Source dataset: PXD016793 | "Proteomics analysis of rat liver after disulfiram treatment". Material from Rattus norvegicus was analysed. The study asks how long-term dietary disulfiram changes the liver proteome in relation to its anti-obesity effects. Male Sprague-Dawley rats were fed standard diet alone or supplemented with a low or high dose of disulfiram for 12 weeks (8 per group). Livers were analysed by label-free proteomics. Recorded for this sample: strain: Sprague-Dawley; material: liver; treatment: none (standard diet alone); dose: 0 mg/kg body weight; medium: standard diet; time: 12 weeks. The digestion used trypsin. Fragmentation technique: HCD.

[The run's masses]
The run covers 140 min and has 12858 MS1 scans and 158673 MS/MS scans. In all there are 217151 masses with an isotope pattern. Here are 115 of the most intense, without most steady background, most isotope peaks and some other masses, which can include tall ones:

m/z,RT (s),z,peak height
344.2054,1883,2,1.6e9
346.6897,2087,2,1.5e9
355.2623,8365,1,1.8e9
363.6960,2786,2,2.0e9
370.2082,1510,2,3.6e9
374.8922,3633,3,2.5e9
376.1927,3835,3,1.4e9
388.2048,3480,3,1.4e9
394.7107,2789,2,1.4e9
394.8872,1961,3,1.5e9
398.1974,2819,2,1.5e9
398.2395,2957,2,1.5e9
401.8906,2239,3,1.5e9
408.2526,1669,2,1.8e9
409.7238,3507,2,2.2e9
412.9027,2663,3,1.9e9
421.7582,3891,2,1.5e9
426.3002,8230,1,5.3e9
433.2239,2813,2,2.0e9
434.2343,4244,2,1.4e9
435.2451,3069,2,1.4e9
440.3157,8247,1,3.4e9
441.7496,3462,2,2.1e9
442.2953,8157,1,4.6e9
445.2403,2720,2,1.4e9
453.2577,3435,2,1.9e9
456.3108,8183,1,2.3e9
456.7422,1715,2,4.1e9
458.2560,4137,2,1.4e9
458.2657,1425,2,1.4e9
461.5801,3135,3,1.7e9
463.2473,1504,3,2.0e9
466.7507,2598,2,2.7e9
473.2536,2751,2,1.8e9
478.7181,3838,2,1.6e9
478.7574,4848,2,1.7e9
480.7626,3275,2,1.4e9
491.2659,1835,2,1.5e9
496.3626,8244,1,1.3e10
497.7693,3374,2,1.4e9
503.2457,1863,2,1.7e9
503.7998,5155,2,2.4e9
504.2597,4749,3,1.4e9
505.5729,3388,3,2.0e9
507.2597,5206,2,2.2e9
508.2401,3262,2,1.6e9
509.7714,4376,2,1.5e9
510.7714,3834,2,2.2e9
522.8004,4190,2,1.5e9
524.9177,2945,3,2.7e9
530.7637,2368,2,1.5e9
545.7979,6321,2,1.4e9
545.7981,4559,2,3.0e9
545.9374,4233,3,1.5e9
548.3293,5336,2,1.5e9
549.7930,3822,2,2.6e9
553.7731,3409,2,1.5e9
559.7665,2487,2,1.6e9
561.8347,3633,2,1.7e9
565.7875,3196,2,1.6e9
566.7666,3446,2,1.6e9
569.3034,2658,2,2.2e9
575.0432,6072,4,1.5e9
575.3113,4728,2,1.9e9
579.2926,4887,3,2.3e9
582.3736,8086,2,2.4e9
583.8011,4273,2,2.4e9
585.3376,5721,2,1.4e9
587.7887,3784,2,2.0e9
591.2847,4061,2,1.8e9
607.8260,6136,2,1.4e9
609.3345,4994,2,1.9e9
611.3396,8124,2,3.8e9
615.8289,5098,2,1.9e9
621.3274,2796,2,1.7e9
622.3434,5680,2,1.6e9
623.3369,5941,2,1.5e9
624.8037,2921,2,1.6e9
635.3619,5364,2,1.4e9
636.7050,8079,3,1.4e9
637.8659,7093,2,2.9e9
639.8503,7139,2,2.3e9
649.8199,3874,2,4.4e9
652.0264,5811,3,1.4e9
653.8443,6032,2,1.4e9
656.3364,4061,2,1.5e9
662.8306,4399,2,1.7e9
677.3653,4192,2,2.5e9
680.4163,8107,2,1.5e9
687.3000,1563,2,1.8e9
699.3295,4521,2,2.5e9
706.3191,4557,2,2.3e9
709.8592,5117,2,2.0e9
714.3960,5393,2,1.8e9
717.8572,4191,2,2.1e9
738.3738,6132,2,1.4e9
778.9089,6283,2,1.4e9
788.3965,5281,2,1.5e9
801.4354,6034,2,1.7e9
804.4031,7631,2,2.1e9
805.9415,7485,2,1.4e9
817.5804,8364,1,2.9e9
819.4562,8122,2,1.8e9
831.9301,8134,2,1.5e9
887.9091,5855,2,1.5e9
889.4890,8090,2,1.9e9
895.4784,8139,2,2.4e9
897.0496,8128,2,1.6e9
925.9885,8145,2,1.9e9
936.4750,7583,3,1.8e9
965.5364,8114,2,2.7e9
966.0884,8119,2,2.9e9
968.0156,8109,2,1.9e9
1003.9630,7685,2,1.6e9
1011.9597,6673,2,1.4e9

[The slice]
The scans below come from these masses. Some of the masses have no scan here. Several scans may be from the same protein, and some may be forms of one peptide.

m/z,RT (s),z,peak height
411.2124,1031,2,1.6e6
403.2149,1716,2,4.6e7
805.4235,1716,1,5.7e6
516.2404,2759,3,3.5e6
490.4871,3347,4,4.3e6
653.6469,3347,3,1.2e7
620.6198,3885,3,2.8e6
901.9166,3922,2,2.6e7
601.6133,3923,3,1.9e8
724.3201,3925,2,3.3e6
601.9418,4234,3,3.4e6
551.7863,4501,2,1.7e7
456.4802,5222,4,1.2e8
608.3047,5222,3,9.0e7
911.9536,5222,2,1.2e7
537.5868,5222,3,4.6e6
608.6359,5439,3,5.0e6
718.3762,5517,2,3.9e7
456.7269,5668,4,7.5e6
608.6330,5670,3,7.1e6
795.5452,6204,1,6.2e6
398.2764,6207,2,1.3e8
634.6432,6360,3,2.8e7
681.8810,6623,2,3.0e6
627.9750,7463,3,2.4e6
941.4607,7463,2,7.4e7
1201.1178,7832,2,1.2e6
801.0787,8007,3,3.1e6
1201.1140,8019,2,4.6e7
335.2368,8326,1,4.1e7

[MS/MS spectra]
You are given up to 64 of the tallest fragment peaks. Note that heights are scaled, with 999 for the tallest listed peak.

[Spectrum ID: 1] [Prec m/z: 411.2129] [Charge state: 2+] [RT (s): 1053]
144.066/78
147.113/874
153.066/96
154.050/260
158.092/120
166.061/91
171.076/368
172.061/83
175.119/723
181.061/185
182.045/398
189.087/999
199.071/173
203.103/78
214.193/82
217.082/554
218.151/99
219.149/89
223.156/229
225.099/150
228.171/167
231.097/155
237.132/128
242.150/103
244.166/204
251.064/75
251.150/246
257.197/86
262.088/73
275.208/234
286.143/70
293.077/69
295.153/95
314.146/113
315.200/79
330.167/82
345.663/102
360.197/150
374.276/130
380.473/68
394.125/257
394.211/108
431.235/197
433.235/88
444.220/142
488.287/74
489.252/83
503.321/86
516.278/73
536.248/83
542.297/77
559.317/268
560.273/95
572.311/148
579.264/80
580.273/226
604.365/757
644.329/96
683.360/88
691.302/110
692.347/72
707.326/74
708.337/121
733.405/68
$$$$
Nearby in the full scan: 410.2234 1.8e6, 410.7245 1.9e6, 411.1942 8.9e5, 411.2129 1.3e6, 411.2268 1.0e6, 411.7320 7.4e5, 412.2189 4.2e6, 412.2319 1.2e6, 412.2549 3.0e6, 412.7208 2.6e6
Peak assignments:
147.113: y1 +K
218.151: y2 +A
433.235: y4 +SQ
580.273: y5 +M[+15.9949]
708.337: y6 +Q
242.150: b2 +IQ
516.278: y5-CH4SO
691.302: y6-NH3
345.663: y6-H2O^2
Match: IQM[+15.9949]SQAK
Match confidence: probable, 90%
Protein: medium-chain acyl-CoA ligase (Acsm1, B5DFA3)

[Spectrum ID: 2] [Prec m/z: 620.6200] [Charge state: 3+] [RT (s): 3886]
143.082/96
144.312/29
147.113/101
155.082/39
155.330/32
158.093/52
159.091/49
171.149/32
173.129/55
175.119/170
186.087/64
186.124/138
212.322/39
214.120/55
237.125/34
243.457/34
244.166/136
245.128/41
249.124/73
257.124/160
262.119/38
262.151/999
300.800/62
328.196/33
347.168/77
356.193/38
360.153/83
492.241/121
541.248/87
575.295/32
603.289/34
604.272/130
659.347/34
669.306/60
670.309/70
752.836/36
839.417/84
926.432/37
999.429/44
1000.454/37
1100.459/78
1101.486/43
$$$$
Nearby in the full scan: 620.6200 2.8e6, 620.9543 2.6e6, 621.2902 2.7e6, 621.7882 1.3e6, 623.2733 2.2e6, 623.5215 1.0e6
Peak assignments:
175.119: y1 +R
347.168: y3 +GD
541.248: y4 +H[+57.0215]
669.306: y5 +Q
839.417: y7 +GL
752.836: y12^2
143.082: b2 +AA
257.124: b3 +N
356.193: b4 +V
158.093: y1-NH3
262.119: y4-H2O^2
328.196: a4
Match: AANVFEQTC[+57.0215]GLQH[+57.0215]GDR
Match confidence: favoured, 75%
Alternatives: anything else, outside chance, 25%
Protein: medium-chain acyl-CoA ligase (Acsm1, B5DFA3), if the peptide is right

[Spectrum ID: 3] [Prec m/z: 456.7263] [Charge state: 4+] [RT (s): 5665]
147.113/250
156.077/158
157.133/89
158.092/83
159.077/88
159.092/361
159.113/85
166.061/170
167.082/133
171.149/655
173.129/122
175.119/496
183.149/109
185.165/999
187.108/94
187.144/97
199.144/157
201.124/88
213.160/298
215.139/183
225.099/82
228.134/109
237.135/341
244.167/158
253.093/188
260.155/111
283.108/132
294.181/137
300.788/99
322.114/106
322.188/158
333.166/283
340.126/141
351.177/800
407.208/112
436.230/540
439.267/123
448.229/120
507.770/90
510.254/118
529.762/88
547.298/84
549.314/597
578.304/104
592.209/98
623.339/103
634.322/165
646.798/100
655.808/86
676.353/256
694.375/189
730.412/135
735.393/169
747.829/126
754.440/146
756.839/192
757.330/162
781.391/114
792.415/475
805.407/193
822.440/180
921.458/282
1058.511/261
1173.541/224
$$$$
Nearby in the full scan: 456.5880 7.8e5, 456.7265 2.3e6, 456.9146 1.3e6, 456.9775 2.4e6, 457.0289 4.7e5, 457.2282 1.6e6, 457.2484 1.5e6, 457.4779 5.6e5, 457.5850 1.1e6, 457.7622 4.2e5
Peak assignments:
175.119: y1 +R
322.188: y2 +F
436.230: y3 +N
549.314: y4 +L
735.393: y5 +W
792.415: y6 +G
921.458: y7 +E
1058.511: y8 +H
529.762: y8^2
1173.541: y9 +N[+0.9840]
655.808: y10^2 +H
756.839: y12^2 +SD
213.160: b2 +IV
158.092: y1-NH3
646.798: y10-H2O^2
747.829: y12-H2O^2
185.165: a2
159.113: internal VS-CO
171.149: internal VV-CO
187.108: internal VS
199.144: internal VV
225.099: internal DH-CO
228.134: internal LN
253.093: internal DH
322.114: internal SDH-H2O
340.126: internal SDH
159.092: imm W
Match: IVVSDHN[+0.9840]HEGWLNFR
Match confidence: secure, 98%
Protein: medium-chain acyl-CoA ligase (Acsm1, B5DFA3)

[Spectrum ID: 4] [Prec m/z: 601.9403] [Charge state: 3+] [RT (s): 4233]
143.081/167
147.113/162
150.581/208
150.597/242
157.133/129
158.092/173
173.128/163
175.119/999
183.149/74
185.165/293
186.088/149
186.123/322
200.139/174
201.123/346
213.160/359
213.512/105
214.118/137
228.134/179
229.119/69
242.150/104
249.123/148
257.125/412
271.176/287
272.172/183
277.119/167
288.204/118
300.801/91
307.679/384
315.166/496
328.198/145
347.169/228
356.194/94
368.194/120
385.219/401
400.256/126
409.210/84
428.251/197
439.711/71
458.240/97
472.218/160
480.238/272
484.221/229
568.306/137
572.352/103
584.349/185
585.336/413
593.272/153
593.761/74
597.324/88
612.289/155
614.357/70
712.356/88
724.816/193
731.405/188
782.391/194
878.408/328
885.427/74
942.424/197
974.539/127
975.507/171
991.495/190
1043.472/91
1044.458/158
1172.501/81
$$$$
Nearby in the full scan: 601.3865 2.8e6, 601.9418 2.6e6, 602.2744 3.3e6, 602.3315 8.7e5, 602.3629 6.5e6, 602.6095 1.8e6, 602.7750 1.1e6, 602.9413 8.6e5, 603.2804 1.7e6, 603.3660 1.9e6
Peak assignments:
175.119: y1 +R
347.169: y3 +GD
484.221: y4 +H
612.289: y5 +Q
782.391: y7 +GL
942.424: y8 +C[+57.0215]
1043.472: y9 +T
1172.501: y10 +Q[+0.9840]
724.816: y12^2 +FE
143.081: b2 +AA
257.125: b3 +N
356.194: b4 +V
158.092: y1-NH3
328.198: a4
Match: AANVFEQ[+0.9840]TC[+57.0215]GLQHGDR
Match confidence: probable, 95%
Protein: medium-chain acyl-CoA ligase (Acsm1, B5DFA3)

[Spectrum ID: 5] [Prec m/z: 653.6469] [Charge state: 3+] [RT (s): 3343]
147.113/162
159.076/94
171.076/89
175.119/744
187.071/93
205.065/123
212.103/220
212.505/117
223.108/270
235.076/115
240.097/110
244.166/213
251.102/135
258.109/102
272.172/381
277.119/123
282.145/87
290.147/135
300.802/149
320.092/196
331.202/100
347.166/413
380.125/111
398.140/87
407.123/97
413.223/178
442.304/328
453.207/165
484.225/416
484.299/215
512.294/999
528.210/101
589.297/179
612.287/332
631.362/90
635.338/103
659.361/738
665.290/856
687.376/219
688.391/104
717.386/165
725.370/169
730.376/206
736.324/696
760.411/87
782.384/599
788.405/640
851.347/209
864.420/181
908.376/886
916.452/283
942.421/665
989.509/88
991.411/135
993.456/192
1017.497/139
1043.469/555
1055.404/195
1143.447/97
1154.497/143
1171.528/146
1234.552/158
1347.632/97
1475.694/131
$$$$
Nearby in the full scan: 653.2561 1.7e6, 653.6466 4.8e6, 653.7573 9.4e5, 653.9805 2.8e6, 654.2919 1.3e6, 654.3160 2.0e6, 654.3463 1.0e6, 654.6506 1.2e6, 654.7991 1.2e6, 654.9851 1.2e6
Against scan 4, the neutral mass is about 155.12 Da heavier. Shared peaks include scan 4's y1, y3, y4, y5, y7, y8 and y9.
Peak assignments:
175.119: y1 +R
290.147: y2 +D
347.166: y3 +G
484.225: y4 +H
612.287: y5 +Q
725.370: y6 +L
782.384: y7 +G
942.421: y8 +C[+57.0215]
1043.469: y9 +T
1171.528: y10 +Q
413.223: b4
512.294: b5 +V
659.361: b6 +F
788.405: b7 +E
916.452: b8 +Q
1017.497: b9 +T
1234.552: b11 +C[+57.0215]G
1347.632: b12 +L
1475.694: b13 +Q
1154.497: y10-NH3
484.299: a5
631.362: a6
760.411: a7
989.509: a9
240.097: internal EQ-H2O
258.109: internal EQ
277.119: internal FE
Match: RAANVFEQTC[+57.0215]GLQHGDR
Match confidence: secure, 99%
Protein: medium-chain acyl-CoA ligase (Acsm1, B5DFA3)
Probably co-isolated: YSM[+15.9949]GDAPDYDR/2 at m/z 653.26, with b2 251.102, b3 398.140, y3 453.207, y5 665.290, y6 736.324, y7 851.347, y8 908.376, y9 1055.404

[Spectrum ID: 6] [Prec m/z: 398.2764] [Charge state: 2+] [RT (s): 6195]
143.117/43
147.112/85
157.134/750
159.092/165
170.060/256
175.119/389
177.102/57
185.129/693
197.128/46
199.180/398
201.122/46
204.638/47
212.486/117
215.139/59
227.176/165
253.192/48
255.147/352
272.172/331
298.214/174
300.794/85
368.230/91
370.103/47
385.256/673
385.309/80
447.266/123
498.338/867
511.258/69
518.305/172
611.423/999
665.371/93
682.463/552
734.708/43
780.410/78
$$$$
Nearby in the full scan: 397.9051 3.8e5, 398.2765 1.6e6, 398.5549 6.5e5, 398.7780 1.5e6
Peak assignments:
175.119: y1 +R
272.172: y2 +P
385.256: y3 +L
498.338: y4 +I
611.423: y5 +L
682.463: y6 +A
185.129: b2 +LA
298.214: b3 +L
255.147: y2-NH3
368.230: y3-NH3
157.134: a2
199.180: internal LI-CO
227.176: internal LI
Match: LALILPR
Match confidence: secure, 98%
Protein: medium-chain acyl-CoA ligase (Acsm1, B5DFA3)

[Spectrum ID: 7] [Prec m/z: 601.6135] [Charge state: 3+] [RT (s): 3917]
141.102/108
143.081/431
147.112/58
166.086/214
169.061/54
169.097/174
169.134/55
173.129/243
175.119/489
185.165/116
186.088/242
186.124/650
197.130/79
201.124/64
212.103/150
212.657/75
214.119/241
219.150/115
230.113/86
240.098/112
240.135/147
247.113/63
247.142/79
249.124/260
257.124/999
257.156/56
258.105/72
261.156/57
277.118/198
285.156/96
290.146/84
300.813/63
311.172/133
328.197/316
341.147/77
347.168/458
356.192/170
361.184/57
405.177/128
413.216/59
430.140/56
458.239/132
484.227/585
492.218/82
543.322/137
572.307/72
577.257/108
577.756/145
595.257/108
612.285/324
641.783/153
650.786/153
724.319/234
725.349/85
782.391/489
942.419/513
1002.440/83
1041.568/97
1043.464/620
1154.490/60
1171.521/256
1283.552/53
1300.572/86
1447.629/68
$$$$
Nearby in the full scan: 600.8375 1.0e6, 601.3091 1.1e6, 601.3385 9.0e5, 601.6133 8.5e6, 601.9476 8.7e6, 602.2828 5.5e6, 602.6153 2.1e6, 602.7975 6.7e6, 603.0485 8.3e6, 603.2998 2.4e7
Compared with scan 4, the neutral mass is about 0.98 Da lighter. Shared peaks include scan 4's b4, y1, y3, y4, y5, y7, y8 and y9. Shifted by that mass, divided by the ion's charge: that scan's y10 to 1171.521, y12^2 to 724.319.
Peak assignments:
175.119: y1 +R
290.146: y2 +D
347.168: y3 +G
484.227: y4 +H
612.285: y5 +Q
782.391: y7 +GL
942.419: y8 +C[+57.0215]
1043.464: y9 +T
1171.521: y10 +Q
1300.572: y11 +E
650.786: y11^2
1447.629: y12 +F
724.319: y12^2
143.081: b2 +AA
257.124: b3 +N
356.192: b4 +V
595.257: y5-NH3
1154.490: y10-NH3
577.257: y10-H2O^2
577.756: y10-NH3^2
1283.552: y11-NH3
641.783: y11-H2O^2
240.098: b3-NH3
328.197: a4
186.088: internal AN
186.124: internal NV-CO
212.103: internal QT-H2O
214.119: internal NV
219.150: internal VF-CO
230.113: internal QT
247.142: internal VF
249.124: internal FE-CO
277.118: internal FE
285.156: internal ANV
361.184: internal NVF
405.177: internal FEQ
Match: AANVFEQTC[+57.0215]GLQHGDR
Match confidence: secure, 99%
Protein: medium-chain acyl-CoA ligase (Acsm1, B5DFA3)

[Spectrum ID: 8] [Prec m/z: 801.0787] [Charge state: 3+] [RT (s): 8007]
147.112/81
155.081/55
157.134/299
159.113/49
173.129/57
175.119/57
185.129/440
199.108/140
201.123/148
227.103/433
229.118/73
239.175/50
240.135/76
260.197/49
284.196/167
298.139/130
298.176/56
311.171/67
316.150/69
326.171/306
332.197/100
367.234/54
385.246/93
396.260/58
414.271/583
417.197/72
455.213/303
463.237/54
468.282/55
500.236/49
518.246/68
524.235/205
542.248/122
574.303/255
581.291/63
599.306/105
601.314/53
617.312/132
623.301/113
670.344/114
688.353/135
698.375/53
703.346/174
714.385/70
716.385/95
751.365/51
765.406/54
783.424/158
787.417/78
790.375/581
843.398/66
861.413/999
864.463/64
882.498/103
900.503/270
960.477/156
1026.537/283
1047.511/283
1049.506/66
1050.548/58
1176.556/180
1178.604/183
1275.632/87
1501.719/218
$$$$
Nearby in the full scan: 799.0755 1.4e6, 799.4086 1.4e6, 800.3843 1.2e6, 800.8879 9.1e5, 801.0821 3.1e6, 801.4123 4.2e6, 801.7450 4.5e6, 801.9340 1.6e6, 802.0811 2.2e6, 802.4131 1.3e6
Peak assignments:
147.112: y1 +K
260.197: y2 +L
159.113: y3^2 +G
414.271: y4 +P
574.303: y5 +C[+57.0215]
703.346: y6 +E
790.375: y7 +S
861.413: y8 +A
960.477: y9 +V
1047.511: y10 +S
1176.556: y11 +E
1275.632: y12 +V
1501.719: y14 +PE
751.365: y14^2
185.129: b2 +AI
284.196: b3 +V
385.246: b4 +T
601.314: b6 +TD
688.353: b7 +S
900.503: b9 +LV
396.260: y4-H2O
843.398: y8-H2O
367.234: b4-H2O
468.282: b5-H2O
670.344: b7-H2O
783.424: b8-H2O
882.498: b9-H2O
157.134: a2
155.081: internal PG
173.129: internal VT-CO
199.108: internal PE-CO
201.123: internal VT
227.103: internal PE
229.118: internal EV
298.139: internal DSL-H2O
316.150: internal DSL
326.171: internal VPE
417.197: internal VTTD
455.213: internal PEVE
542.248: internal PEVES
Match: AIVTTDSLVPEVESVASEC[+57.0215]PGLK
Match confidence: secure, 99%
Protein: medium-chain acyl-CoA ligase (Acsm1, B5DFA3)

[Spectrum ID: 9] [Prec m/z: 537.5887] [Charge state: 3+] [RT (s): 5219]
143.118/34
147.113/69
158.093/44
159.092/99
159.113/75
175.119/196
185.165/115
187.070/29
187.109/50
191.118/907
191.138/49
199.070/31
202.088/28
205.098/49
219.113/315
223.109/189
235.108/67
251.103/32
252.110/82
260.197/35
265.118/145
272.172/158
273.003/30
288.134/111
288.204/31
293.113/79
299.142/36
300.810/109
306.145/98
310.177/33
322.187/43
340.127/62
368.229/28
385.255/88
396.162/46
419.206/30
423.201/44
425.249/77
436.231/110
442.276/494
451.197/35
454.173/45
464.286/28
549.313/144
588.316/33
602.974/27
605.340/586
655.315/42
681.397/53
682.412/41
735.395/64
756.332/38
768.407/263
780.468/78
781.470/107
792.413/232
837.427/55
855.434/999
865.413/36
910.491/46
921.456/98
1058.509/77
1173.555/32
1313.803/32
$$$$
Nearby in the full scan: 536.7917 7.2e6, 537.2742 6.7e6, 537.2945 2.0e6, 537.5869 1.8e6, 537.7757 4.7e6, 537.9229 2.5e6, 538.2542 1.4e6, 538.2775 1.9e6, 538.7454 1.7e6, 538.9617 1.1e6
Against scan 3, this peptide measures about 213.13 Da lighter. Shared peaks include that scan's y1, y2, y3, y4, y5, y6, y7 and y8.
Peak assignments:
175.119: y1 +R
322.187: y2 +F
436.231: y3 +N
549.313: y4 +L
735.395: y5 +W
792.413: y6 +G
921.456: y7 +E
1058.509: y8 +H
655.315: y10^2 +HN
756.332: y12^2 +SD
187.109: b2 +VS
158.093: y1-NH3
419.206: y3-NH3
159.113: a2
159.092: imm W
Match: VSDHNHEGWLNFR
Match confidence: secure, 99%
Protein: medium-chain acyl-CoA ligase (Acsm1, B5DFA3)

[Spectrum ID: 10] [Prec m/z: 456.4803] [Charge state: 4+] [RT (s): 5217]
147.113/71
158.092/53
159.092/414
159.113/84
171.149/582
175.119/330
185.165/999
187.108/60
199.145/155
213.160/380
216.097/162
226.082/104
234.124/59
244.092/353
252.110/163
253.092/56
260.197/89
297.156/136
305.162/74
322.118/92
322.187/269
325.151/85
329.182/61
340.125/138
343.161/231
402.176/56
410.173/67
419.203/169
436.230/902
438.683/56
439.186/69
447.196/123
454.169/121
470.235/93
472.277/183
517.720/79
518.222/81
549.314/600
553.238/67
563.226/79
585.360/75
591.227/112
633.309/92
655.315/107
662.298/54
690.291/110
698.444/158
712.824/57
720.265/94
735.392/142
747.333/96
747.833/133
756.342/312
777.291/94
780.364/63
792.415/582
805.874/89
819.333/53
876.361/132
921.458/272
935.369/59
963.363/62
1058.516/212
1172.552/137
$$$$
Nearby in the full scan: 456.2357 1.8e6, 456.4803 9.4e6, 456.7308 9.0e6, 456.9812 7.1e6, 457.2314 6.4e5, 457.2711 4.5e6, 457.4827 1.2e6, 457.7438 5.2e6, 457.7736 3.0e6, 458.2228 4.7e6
Against scan 3, this peptide measures about 0.98 Da lighter. Recurring here: that scan's y1, y2, y3, y4, y5, y6, y7 and y8. Shifted by that mass, divided by the ion's charge: that scan's y9 to 1172.552, y10^2 to 655.315, y12^2 to 756.342.
Peak assignments:
175.119: y1 +R
322.187: y2 +F
436.230: y3 +N
549.314: y4 +L
735.392: y5 +W
792.415: y6 +G
921.458: y7 +E
1058.516: y8 +H
1172.552: y9 +N
655.315: y10^2 +H
712.824: y11^2 +D
756.342: y12^2 +S
805.874: y13^2 +V
213.160: b2 +IV
158.092: y1-NH3
305.162: y2-NH3
419.203: y3-NH3
747.333: y12-H2O^2
747.833: y12-NH3^2
185.165: a2
159.113: internal VS-CO
171.149: internal VV-CO
187.108: internal VS
199.145: internal VV
252.110: internal HN
253.092: internal DH
340.125: internal SDH
454.169: internal SDHN
159.092: imm W
Match: IVVSDHNHEGWLNFR
Match confidence: secure, 99%
Protein: medium-chain acyl-CoA ligase (Acsm1, B5DFA3)
Probably co-isolated: SQLIPDLK/2 at m/z 457.27, with y1 147.113, b2 216.097, y2 260.197, b3 329.182, y4 472.277, y5 585.360, y6 698.444

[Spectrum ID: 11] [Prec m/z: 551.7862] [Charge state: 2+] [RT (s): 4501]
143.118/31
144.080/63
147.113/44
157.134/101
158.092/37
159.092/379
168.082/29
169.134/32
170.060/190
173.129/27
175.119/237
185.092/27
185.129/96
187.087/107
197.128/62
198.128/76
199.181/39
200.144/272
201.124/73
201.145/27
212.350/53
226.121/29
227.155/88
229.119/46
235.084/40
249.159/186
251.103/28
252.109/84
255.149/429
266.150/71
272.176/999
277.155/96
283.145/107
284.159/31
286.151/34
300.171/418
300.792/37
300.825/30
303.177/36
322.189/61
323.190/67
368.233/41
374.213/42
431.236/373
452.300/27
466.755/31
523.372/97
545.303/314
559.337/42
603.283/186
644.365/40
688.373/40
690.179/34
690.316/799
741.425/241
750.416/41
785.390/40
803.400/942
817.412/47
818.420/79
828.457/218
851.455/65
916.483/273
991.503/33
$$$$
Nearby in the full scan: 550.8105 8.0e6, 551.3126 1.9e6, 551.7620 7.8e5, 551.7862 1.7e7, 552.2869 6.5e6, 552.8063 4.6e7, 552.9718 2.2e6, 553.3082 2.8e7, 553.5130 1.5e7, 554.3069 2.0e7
Peak assignments:
175.119: y1 +R
303.177: y2 +Q
374.213: y3 +A
431.236: y4 +G
603.283: y6 +GD
690.316: y7 +S
803.400: y8 +I
916.483: y9 +L
300.171: b2 +WL
158.092: y1-NH3
286.151: y2-NH3
785.390: y8-H2O
272.176: a2
173.129: internal IS-CO
201.124: internal IS
159.092: imm W
Match: WLISGDGAQR
Match confidence: secure, 99%
Protein: medium-chain acyl-CoA ligase (Acsm1, B5DFA3)

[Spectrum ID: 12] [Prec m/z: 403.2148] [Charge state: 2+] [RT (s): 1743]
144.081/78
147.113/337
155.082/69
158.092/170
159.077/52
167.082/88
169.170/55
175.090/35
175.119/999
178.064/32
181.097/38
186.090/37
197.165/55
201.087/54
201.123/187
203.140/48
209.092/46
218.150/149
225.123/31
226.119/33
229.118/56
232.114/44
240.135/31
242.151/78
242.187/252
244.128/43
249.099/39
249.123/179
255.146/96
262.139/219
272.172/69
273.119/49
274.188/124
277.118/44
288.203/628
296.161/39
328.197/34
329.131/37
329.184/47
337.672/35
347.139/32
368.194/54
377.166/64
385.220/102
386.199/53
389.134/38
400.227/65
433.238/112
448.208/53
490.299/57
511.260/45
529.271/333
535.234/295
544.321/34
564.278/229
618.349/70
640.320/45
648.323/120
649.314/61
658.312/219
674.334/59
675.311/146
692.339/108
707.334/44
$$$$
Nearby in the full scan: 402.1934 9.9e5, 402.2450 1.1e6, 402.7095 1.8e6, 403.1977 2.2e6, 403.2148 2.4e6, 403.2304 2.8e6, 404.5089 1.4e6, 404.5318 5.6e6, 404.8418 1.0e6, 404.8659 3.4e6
Relative to scan 1, this peptide measures about 16.00 Da lighter. Shared peaks include scan 1's b2, y1, y2 and y4. Moved by the same mass: that scan's y5 to 564.278, y6 to 692.339.
Peak assignments:
147.113: y1 +K
218.150: y2 +A
433.238: y4 +SQ
564.278: y5 +M
692.339: y6 +Q
242.151: b2 +IQ
201.123: y2-NH3
328.197: y3-H2O
329.184: y3-NH3
674.334: y6-H2O
675.311: y6-NH3
337.672: y6-H2O^2
225.123: b2-NH3
347.139: internal QMS
Match: IQMSQAK
Match confidence: secure, 98%
Protein: medium-chain acyl-CoA ligase (Acsm1, B5DFA3)

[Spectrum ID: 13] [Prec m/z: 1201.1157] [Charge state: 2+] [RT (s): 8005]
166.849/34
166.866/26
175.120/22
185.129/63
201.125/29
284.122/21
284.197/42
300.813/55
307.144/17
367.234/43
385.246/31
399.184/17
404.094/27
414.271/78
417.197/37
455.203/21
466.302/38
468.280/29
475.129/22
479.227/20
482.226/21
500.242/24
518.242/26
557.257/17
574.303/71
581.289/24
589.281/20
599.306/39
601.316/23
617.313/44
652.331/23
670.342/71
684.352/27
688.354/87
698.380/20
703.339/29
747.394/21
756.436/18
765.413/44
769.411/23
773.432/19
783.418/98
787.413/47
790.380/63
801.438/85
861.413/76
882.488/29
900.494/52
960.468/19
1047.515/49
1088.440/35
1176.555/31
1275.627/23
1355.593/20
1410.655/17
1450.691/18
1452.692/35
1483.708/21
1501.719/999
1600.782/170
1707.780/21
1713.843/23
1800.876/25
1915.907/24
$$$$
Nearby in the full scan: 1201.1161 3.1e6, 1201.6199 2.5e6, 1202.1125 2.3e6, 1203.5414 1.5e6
Same neutral mass as scan 8, in a different charge state and at about the same time. Shared peaks include that scan's y6, y7, y8, y9, y10, y11, y12 and y14.
Peak assignments:
414.271: y4
574.303: y5 +C[+57.0215]
703.339: y6 +E
790.380: y7 +S
861.413: y8 +A
960.468: y9 +V
1047.515: y10 +S
1176.555: y11 +E
1275.627: y12 +V
1501.719: y14 +PE
1600.782: y15 +V
1713.843: y16 +L
1800.876: y17 +S
1915.907: y18 +D
185.129: b2 +AI
284.197: b3 +V
385.246: b4 +T
601.316: b6 +TD
688.354: b7 +S
801.438: b8 +L
900.494: b9 +V
1483.708: y14-H2O
367.234: b4-H2O
468.280: b5-H2O
670.342: b7-H2O
783.418: b8-H2O
882.488: b9-H2O
201.125: internal VT
417.197: internal VTTD
Match: AIVTTDSLVPEVESVASEC[+57.0215]PGLK
Match confidence: secure, 99%
Protein: medium-chain acyl-CoA ligase (Acsm1, B5DFA3)

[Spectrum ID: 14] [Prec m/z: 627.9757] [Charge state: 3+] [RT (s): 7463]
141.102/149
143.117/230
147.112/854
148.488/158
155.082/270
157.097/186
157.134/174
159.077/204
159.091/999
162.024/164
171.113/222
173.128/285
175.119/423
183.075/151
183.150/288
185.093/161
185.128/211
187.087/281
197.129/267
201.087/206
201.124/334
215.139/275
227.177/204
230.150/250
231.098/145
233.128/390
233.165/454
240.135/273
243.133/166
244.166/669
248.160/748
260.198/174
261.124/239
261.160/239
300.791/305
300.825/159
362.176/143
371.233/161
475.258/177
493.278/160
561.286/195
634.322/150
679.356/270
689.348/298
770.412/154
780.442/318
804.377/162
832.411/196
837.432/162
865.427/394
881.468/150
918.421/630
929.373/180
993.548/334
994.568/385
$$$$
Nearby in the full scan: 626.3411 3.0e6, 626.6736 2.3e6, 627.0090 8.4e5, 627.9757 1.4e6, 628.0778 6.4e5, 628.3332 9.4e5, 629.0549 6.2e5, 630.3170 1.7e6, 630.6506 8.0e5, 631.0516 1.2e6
Peak assignments:
147.112: y1 +K
260.198: y2 +I
561.286: y5 +GDE
689.348: y6 +Q
804.377: y7 +D
918.421: y8 +N
155.082: b2 +GP
493.278: b6
679.356: b7 +W
865.427: b8 +W
371.233: y3-H2O
159.091: imm W
Match: GPGPALWWVNDQGDEIK
Match confidence: secure, 99%
Protein: medium-chain acyl-CoA ligase (Acsm1, B5DFA3)

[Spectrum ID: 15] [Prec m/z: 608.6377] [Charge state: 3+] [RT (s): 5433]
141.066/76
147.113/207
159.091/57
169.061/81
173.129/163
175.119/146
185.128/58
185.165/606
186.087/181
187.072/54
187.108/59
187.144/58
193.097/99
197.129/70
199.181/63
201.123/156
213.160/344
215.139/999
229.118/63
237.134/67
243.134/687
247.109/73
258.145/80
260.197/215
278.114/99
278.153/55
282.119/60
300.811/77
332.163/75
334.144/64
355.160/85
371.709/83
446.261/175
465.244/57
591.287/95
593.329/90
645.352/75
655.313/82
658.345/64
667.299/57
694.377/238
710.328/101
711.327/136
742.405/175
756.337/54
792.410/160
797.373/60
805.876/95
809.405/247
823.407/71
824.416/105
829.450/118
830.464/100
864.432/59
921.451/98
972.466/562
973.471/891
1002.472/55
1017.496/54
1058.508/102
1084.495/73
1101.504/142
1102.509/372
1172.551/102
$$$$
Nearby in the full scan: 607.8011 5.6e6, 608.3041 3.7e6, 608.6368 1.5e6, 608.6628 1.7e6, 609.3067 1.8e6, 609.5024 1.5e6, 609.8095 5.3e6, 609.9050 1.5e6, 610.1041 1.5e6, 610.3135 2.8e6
Peak assignments:
175.119: y1 +R
792.410: y6
921.451: y7 +E
1058.508: y8 +H
1172.551: y9 +N
655.313: y10^2 +H
756.337: y12^2 +SD
805.876: y13^2 +V
213.160: b2 +IV
185.165: a2
159.091: imm W
Match: IVVSDHNHEGWLNFR via the M+1 peak
Match confidence: probable, 95%
Protein: medium-chain acyl-CoA ligase (Acsm1, B5DFA3)

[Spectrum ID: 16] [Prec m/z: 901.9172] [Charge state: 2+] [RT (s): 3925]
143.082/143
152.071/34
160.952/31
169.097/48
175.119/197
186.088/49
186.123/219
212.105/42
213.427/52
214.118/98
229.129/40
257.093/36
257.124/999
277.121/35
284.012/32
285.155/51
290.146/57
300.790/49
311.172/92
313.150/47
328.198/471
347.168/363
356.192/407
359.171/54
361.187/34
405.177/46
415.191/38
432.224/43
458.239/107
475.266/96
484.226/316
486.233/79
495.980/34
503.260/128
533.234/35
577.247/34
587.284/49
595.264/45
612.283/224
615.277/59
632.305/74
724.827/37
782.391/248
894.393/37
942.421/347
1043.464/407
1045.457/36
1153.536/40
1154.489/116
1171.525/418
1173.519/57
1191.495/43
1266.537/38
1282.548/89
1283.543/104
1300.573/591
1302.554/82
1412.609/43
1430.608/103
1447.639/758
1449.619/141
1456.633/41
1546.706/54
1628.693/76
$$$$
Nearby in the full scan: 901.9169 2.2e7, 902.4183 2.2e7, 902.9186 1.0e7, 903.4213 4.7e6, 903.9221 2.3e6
Same neutral mass as scan 7, at another charge and at about the same time. Shared peaks include that scan's y4, y5, y7, y8, y9, y10, y11 and y12.
Peak assignments:
175.119: y1 +R
290.146: y2 +D
347.168: y3 +G
484.226: y4 +H
612.283: y5 +Q
782.391: y7 +GL
942.421: y8 +C[+57.0215]
1043.464: y9 +T
1171.525: y10 +Q
1300.573: y11 +E
1447.639: y12 +F
1546.706: y13 +V
143.082: b2 +AA
257.124: b3 +N
356.192: b4 +V
503.260: b5 +F
632.305: b6 +E
595.264: y5-NH3
1282.548: y11-H2O
1283.543: y11-NH3
1430.608: y12-NH3
486.233: b5-NH3
615.277: b6-NH3
229.129: a3
328.198: a4
475.266: a5
186.088: internal AN
186.123: internal NV-CO
214.118: internal NV
277.121: internal FE
285.155: internal ANV
361.187: internal NVF
405.177: internal FEQ
432.224: internal ANVF
Match: AANVFEQTC[+57.0215]GLQHGDR
Match confidence: secure, 99%
Protein: medium-chain acyl-CoA ligase (Acsm1, B5DFA3)

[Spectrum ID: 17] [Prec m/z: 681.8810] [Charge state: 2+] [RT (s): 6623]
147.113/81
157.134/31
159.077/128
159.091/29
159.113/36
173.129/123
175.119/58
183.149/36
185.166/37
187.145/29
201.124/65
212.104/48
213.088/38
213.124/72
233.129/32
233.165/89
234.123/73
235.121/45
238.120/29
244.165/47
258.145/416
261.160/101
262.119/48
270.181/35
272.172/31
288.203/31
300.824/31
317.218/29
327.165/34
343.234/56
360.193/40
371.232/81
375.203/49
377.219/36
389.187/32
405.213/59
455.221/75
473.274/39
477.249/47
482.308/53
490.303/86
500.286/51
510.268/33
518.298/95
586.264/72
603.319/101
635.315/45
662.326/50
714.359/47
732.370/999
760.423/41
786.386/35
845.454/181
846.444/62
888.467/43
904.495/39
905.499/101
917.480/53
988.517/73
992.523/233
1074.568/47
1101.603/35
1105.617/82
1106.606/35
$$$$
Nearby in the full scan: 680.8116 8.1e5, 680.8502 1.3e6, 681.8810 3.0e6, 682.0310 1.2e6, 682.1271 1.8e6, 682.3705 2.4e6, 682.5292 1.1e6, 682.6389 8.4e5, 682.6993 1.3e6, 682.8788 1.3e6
Peak assignments:
147.113: y1 +K
477.249: y4 +AQM
635.315: y6 +GT
732.370: y7 +P
845.454: y8 +I
992.523: y9 +F
1105.617: y10 +I
159.077: b2 +TG
258.145: b3 +V
371.232: b4 +I
518.298: b5 +F
389.187: y3-NH3
714.359: y7-H2O
500.286: b5-H2O
343.234: a4
490.303: a5
233.165: internal IF-CO
261.160: internal IF
270.181: internal GVI
327.165: internal PGTA
455.221: internal PGTAQ
586.264: internal PGTAQM
Match: TGVIFIPGTAQMK
Match confidence: probable, 90%
Protein: medium-chain acyl-CoA ligase (Acsm1, B5DFA3)

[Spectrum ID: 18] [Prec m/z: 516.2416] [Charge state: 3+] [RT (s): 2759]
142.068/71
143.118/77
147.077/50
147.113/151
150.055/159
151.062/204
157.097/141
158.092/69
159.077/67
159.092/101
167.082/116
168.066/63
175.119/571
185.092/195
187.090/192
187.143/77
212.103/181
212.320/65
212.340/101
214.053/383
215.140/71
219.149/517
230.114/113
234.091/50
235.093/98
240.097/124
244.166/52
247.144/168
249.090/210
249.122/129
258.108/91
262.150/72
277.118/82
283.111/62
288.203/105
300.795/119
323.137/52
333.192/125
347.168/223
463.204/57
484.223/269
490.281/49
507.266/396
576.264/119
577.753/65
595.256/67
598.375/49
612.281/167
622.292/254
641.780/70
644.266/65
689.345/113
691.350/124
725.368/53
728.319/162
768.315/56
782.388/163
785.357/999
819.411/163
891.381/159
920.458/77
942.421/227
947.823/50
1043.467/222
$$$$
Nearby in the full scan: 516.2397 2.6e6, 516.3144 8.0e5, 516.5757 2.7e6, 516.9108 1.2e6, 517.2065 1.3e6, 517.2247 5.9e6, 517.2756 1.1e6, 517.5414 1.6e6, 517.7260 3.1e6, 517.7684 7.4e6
Against scan 7, this peptide measures about 256.12 Da lighter. Shared peaks include that scan's y1, y3, y4, y5, y7, y8 and y9.
Peak assignments:
175.119: y1 +R
347.168: y3 +GD
484.223: y4 +H
612.281: y5 +Q
725.368: y6 +L
782.388: y7 +G
942.421: y8 +C[+57.0215]
1043.467: y9 +T
247.144: b2 +VF
158.092: y1-NH3
595.256: y5-NH3
463.204: y8-NH3^2
577.753: y10-NH3^2
641.780: y11-H2O^2
219.149: a2
Match: VFEQTC[+57.0215]GLQHGDR
Match confidence: secure, 99%
Protein: medium-chain acyl-CoA ligase (Acsm1, B5DFA3)

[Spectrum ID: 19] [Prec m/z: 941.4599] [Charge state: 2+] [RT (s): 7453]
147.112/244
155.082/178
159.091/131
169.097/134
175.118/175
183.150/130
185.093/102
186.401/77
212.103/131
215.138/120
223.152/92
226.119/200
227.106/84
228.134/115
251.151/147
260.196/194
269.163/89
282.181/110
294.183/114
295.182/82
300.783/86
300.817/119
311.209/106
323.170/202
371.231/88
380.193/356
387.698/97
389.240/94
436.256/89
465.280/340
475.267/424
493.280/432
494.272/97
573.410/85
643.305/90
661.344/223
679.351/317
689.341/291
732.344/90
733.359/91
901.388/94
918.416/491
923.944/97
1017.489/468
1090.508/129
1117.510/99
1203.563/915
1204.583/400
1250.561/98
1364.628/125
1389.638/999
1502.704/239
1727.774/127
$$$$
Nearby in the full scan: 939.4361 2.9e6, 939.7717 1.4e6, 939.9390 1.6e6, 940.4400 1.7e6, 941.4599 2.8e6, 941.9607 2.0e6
Same neutral mass as scan 14, in a different charge state and at about the same time. The peaks in common include scan 14's b2, b6, b7, y1, y2, y6 and y8.
Peak assignments:
147.112: y1 +K
260.196: y2 +I
389.240: y3 +E
689.341: y6 +QGD
918.416: y8 +ND
1017.489: y9 +V
1203.563: y10 +W
1389.638: y11 +W
1502.704: y12 +L
155.082: b2 +GP
212.103: b3 +G
380.193: b5 +PA
493.280: b6 +L
679.351: b7 +W
371.231: y3-H2O
901.388: y8-NH3
475.267: b6-H2O
661.344: b7-H2O
465.280: a6
169.097: internal PA
226.119: internal GPA
282.181: internal PAL
323.170: internal PGPA
436.256: internal PGPAL
159.091: imm W
Match: GPGPALWWVNDQGDEIK
Match confidence: secure, 99%
Protein: medium-chain acyl-CoA ligase (Acsm1, B5DFA3)

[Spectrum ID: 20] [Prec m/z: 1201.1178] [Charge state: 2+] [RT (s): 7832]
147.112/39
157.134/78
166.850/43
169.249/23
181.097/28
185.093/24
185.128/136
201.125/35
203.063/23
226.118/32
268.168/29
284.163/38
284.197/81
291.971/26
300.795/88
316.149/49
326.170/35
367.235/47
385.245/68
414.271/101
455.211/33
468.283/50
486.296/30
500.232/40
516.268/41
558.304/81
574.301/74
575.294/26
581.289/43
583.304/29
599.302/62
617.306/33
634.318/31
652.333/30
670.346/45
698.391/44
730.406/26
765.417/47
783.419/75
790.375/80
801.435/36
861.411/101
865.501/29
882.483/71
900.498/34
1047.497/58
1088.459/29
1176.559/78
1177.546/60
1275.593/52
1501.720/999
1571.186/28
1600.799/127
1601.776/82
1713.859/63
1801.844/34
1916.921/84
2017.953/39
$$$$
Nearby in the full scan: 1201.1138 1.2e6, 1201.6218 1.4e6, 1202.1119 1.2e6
Same precursor as scan 13, but 3 min earlier. The peaks in common include scan 13's y4, y5, y7, y8, y11, y14, y15 and y16.
Peak assignments:
147.112: y1 +K
414.271: y4 +PGL
574.301: y5 +C[+57.0215]
790.375: y7 +SE
861.411: y8 +A
1176.559: y11 +ESV
1501.720: y14 +PEV
1600.799: y15 +V
1713.859: y16 +L
185.128: b2 +AI
284.197: b3 +V
385.245: b4 +T
486.296: b5 +T
801.435: b8 +DSL
900.498: b9 +V
367.235: b4-H2O
468.283: b5-H2O
583.304: b6-H2O
670.346: b7-H2O
783.419: b8-H2O
882.483: b9-H2O
157.134: a2
201.125: internal VT
316.149: internal DSL
326.170: internal VPE
455.211: internal PEVE
Match: AIVTTDSLVPEVESVASEC[+57.0215]PGLK
Match confidence: secure, 99%
Protein: medium-chain acyl-CoA ligase (Acsm1, B5DFA3)

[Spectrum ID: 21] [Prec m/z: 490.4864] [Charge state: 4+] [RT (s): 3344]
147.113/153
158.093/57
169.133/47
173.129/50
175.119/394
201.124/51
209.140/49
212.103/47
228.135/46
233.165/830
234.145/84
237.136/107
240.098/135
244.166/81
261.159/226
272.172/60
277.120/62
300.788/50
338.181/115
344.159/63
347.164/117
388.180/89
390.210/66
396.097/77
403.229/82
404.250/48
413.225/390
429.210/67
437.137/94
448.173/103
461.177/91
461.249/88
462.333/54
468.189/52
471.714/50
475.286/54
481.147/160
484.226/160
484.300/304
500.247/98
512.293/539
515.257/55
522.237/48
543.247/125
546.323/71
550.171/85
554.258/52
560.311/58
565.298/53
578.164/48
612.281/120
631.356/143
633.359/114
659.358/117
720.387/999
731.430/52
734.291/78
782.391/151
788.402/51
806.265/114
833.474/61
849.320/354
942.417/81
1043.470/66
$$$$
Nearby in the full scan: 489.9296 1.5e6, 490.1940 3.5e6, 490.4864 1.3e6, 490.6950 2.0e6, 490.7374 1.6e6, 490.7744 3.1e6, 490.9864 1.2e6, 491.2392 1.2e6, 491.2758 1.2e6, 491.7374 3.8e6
The same neutral mass as scan 5, at another charge and at about the same time. Recurring here: scan 5's b7, y1, y3, y4, y5, y7, y8 and y9.
Peak assignments:
175.119: y1 +R
347.164: y3 +GD
484.226: y4 +H
612.281: y5 +Q
782.391: y7 +GL
942.417: y8 +C[+57.0215]
471.714: y8^2
1043.470: y9 +T
522.237: y9^2
554.258: y14^3
413.225: b4
512.293: b5 +V
659.358: b6 +F
788.402: b7 +E
158.093: y1-NH3
500.247: b9-H2O^2
484.300: a5
Match: RAANVFEQTC[+57.0215]GLQHGDR
Match confidence: secure, 99%
Protein: medium-chain acyl-CoA ligase (Acsm1, B5DFA3)

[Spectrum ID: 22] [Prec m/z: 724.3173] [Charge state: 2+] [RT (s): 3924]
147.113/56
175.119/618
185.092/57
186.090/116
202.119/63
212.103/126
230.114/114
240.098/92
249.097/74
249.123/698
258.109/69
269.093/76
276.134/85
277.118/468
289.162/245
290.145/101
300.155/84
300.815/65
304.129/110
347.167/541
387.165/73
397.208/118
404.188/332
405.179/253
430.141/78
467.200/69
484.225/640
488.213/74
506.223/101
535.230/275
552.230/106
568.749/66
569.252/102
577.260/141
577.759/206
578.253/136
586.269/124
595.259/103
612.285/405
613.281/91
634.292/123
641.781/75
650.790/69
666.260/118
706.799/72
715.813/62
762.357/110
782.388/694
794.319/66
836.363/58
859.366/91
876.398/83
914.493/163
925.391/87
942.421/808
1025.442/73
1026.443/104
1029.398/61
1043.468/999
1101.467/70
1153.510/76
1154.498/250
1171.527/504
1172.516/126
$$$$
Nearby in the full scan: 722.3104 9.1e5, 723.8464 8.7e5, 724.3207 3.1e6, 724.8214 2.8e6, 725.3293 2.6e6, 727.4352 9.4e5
Against scan 18, the neutral mass is about 99.08 Da lighter. Shared peaks include that scan's y1, y3, y4, y5, y7, y8 and y9.
Peak assignments:
175.119: y1 +R
290.145: y2 +D
347.167: y3 +G
484.225: y4 +H
612.285: y5 +Q
782.388: y7 +GL
942.421: y8 +C[+57.0215]
1043.468: y9 +T
1171.527: y10 +Q
586.269: y10^2
650.790: y11^2 +E
277.118: b2 +FE
405.179: b3 +Q
506.223: b4 +T
666.260: b5 +C[+57.0215]
836.363: b7 +GL
1101.467: b9 +QH
467.200: y4-NH3
595.259: y5-NH3
925.391: y8-NH3
1025.442: y9-H2O
1026.443: y9-NH3
1153.510: y10-H2O
1154.498: y10-NH3
577.260: y10-H2O^2
577.759: y10-NH3^2
641.781: y11-H2O^2
387.165: b3-H2O
488.213: b4-H2O
249.123: a2
715.813: p-NH3^2
202.119: internal QT-CO
212.103: internal QT-H2O
230.114: internal QT
240.098: internal EQ-H2O
258.109: internal EQ
Match: FEQTC[+57.0215]GLQHGDR
Match confidence: probable, 90%
Protein: medium-chain acyl-CoA ligase (Acsm1, B5DFA3)

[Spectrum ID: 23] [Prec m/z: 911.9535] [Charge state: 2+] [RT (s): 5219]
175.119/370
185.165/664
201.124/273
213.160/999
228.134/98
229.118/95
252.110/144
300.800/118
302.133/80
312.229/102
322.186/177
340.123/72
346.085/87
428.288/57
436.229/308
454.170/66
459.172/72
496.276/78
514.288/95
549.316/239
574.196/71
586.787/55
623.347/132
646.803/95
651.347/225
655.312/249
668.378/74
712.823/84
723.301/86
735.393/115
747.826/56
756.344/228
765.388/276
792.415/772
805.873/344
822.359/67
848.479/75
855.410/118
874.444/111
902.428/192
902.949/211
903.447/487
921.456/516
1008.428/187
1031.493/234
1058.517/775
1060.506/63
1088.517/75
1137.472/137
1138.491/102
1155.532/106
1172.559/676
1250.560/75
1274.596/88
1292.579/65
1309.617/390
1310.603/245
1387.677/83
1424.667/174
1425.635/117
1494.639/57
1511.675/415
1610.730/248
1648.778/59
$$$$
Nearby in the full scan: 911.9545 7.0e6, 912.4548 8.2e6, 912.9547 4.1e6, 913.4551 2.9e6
The same neutral mass as scan 10, at another charge and at about the same time. The peaks in common include scan 10's y6, y7, y8, y9, y10^2, y11^2, y12^2 and y13^2.
Peak assignments:
175.119: y1 +R
322.186: y2 +F
436.229: y3 +N
549.316: y4 +L
735.393: y5 +W
792.415: y6 +G
921.456: y7 +E
1058.517: y8 +H
1172.559: y9 +N
586.787: y9^2
1309.617: y10 +H
655.312: y10^2
712.823: y11^2 +D
1511.675: y12 +S
756.344: y12^2
1610.730: y13 +V
805.873: y13^2
855.410: y14^2 +V
213.160: b2 +IV
312.229: b3 +V
514.288: b5 +SD
651.347: b6 +H
765.388: b7 +N
1031.493: b9 +HE
1088.517: b10 +G
1274.596: b11 +W
1387.677: b12 +L
1648.778: b14 +NF
1155.532: y9-NH3
1292.579: y10-NH3
646.803: y10-NH3^2
1494.639: y12-NH3
747.826: y12-NH3^2
496.276: b5-H2O
185.165: a2
623.347: a6
902.949: p-H2O^2
903.447: p-NH3^2
228.134: internal LN
252.110: internal HN
302.133: internal VSD
340.123: internal SDH
454.170: internal SDHN
Match: IVVSDHNHEGWLNFR
Match confidence: secure, 99%
Protein: medium-chain acyl-CoA ligase (Acsm1, B5DFA3)

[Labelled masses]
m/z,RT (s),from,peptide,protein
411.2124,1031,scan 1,IQM[+15.9949]SQAK,Acsm1
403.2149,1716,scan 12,IQMSQAK,Acsm1
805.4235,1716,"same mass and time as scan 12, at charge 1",IQMSQAK,Acsm1
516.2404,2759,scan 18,VFEQTC[+57.0215]GLQHGDR,Acsm1
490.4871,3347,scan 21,RAANVFEQTC[+57.0215]GLQHGDR,Acsm1
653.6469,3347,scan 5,RAANVFEQTC[+57.0215]GLQHGDR,Acsm1
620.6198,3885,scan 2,AANVFEQTC[+57.0215]GLQH[+57.0215]GDR (uncertain),"Acsm1, if the peptide is right"
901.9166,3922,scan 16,AANVFEQTC[+57.0215]GLQHGDR,Acsm1
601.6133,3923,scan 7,AANVFEQTC[+57.0215]GLQHGDR,Acsm1
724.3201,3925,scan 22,FEQTC[+57.0215]GLQHGDR,Acsm1
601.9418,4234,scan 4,AANVFEQ[+0.9840]TC[+57.0215]GLQHGDR,Acsm1
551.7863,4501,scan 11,WLISGDGAQR,Acsm1
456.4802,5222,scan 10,IVVSDHNHEGWLNFR,Acsm1
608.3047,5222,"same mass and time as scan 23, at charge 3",IVVSDHNHEGWLNFR,Acsm1
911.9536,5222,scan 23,IVVSDHNHEGWLNFR,Acsm1
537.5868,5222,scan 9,VSDHNHEGWLNFR,Acsm1
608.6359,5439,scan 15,IVVSDHNHEGWLNFR via the M+1 peak,Acsm1
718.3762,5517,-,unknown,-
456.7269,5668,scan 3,IVVSDHN[+0.9840]HEGWLNFR,Acsm1
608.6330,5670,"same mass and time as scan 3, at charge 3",IVVSDHN[+0.9840]HEGWLNFR,Acsm1
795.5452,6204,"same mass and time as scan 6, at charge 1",LALILPR,Acsm1
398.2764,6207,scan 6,LALILPR,Acsm1
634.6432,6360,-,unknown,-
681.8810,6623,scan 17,TGVIFIPGTAQMK,Acsm1
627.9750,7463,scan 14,GPGPALWWVNDQGDEIK,Acsm1
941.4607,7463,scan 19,GPGPALWWVNDQGDEIK,Acsm1
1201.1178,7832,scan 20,AIVTTDSLVPEVESVASEC[+57.0215]PGLK,Acsm1
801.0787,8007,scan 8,AIVTTDSLVPEVESVASEC[+57.0215]PGLK,Acsm1
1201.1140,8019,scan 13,AIVTTDSLVPEVESVASEC[+57.0215]PGLK,Acsm1
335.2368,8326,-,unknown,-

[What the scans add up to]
- Scans 1, 3, 4, 5, 6, 7, 8, 9, 10, 11, 12, 13, 14, 15, 16, 17, 18, 19, 20, 21, 22 and 23: 12 peptides of medium-chain acyl-CoA ligase (Acsm1, B5DFA3). These scans cover residues 30-39, 69-85, 97-120, 134-146, 154-183 and 186-200 of its 577 residues. Scan 2 may belong here too.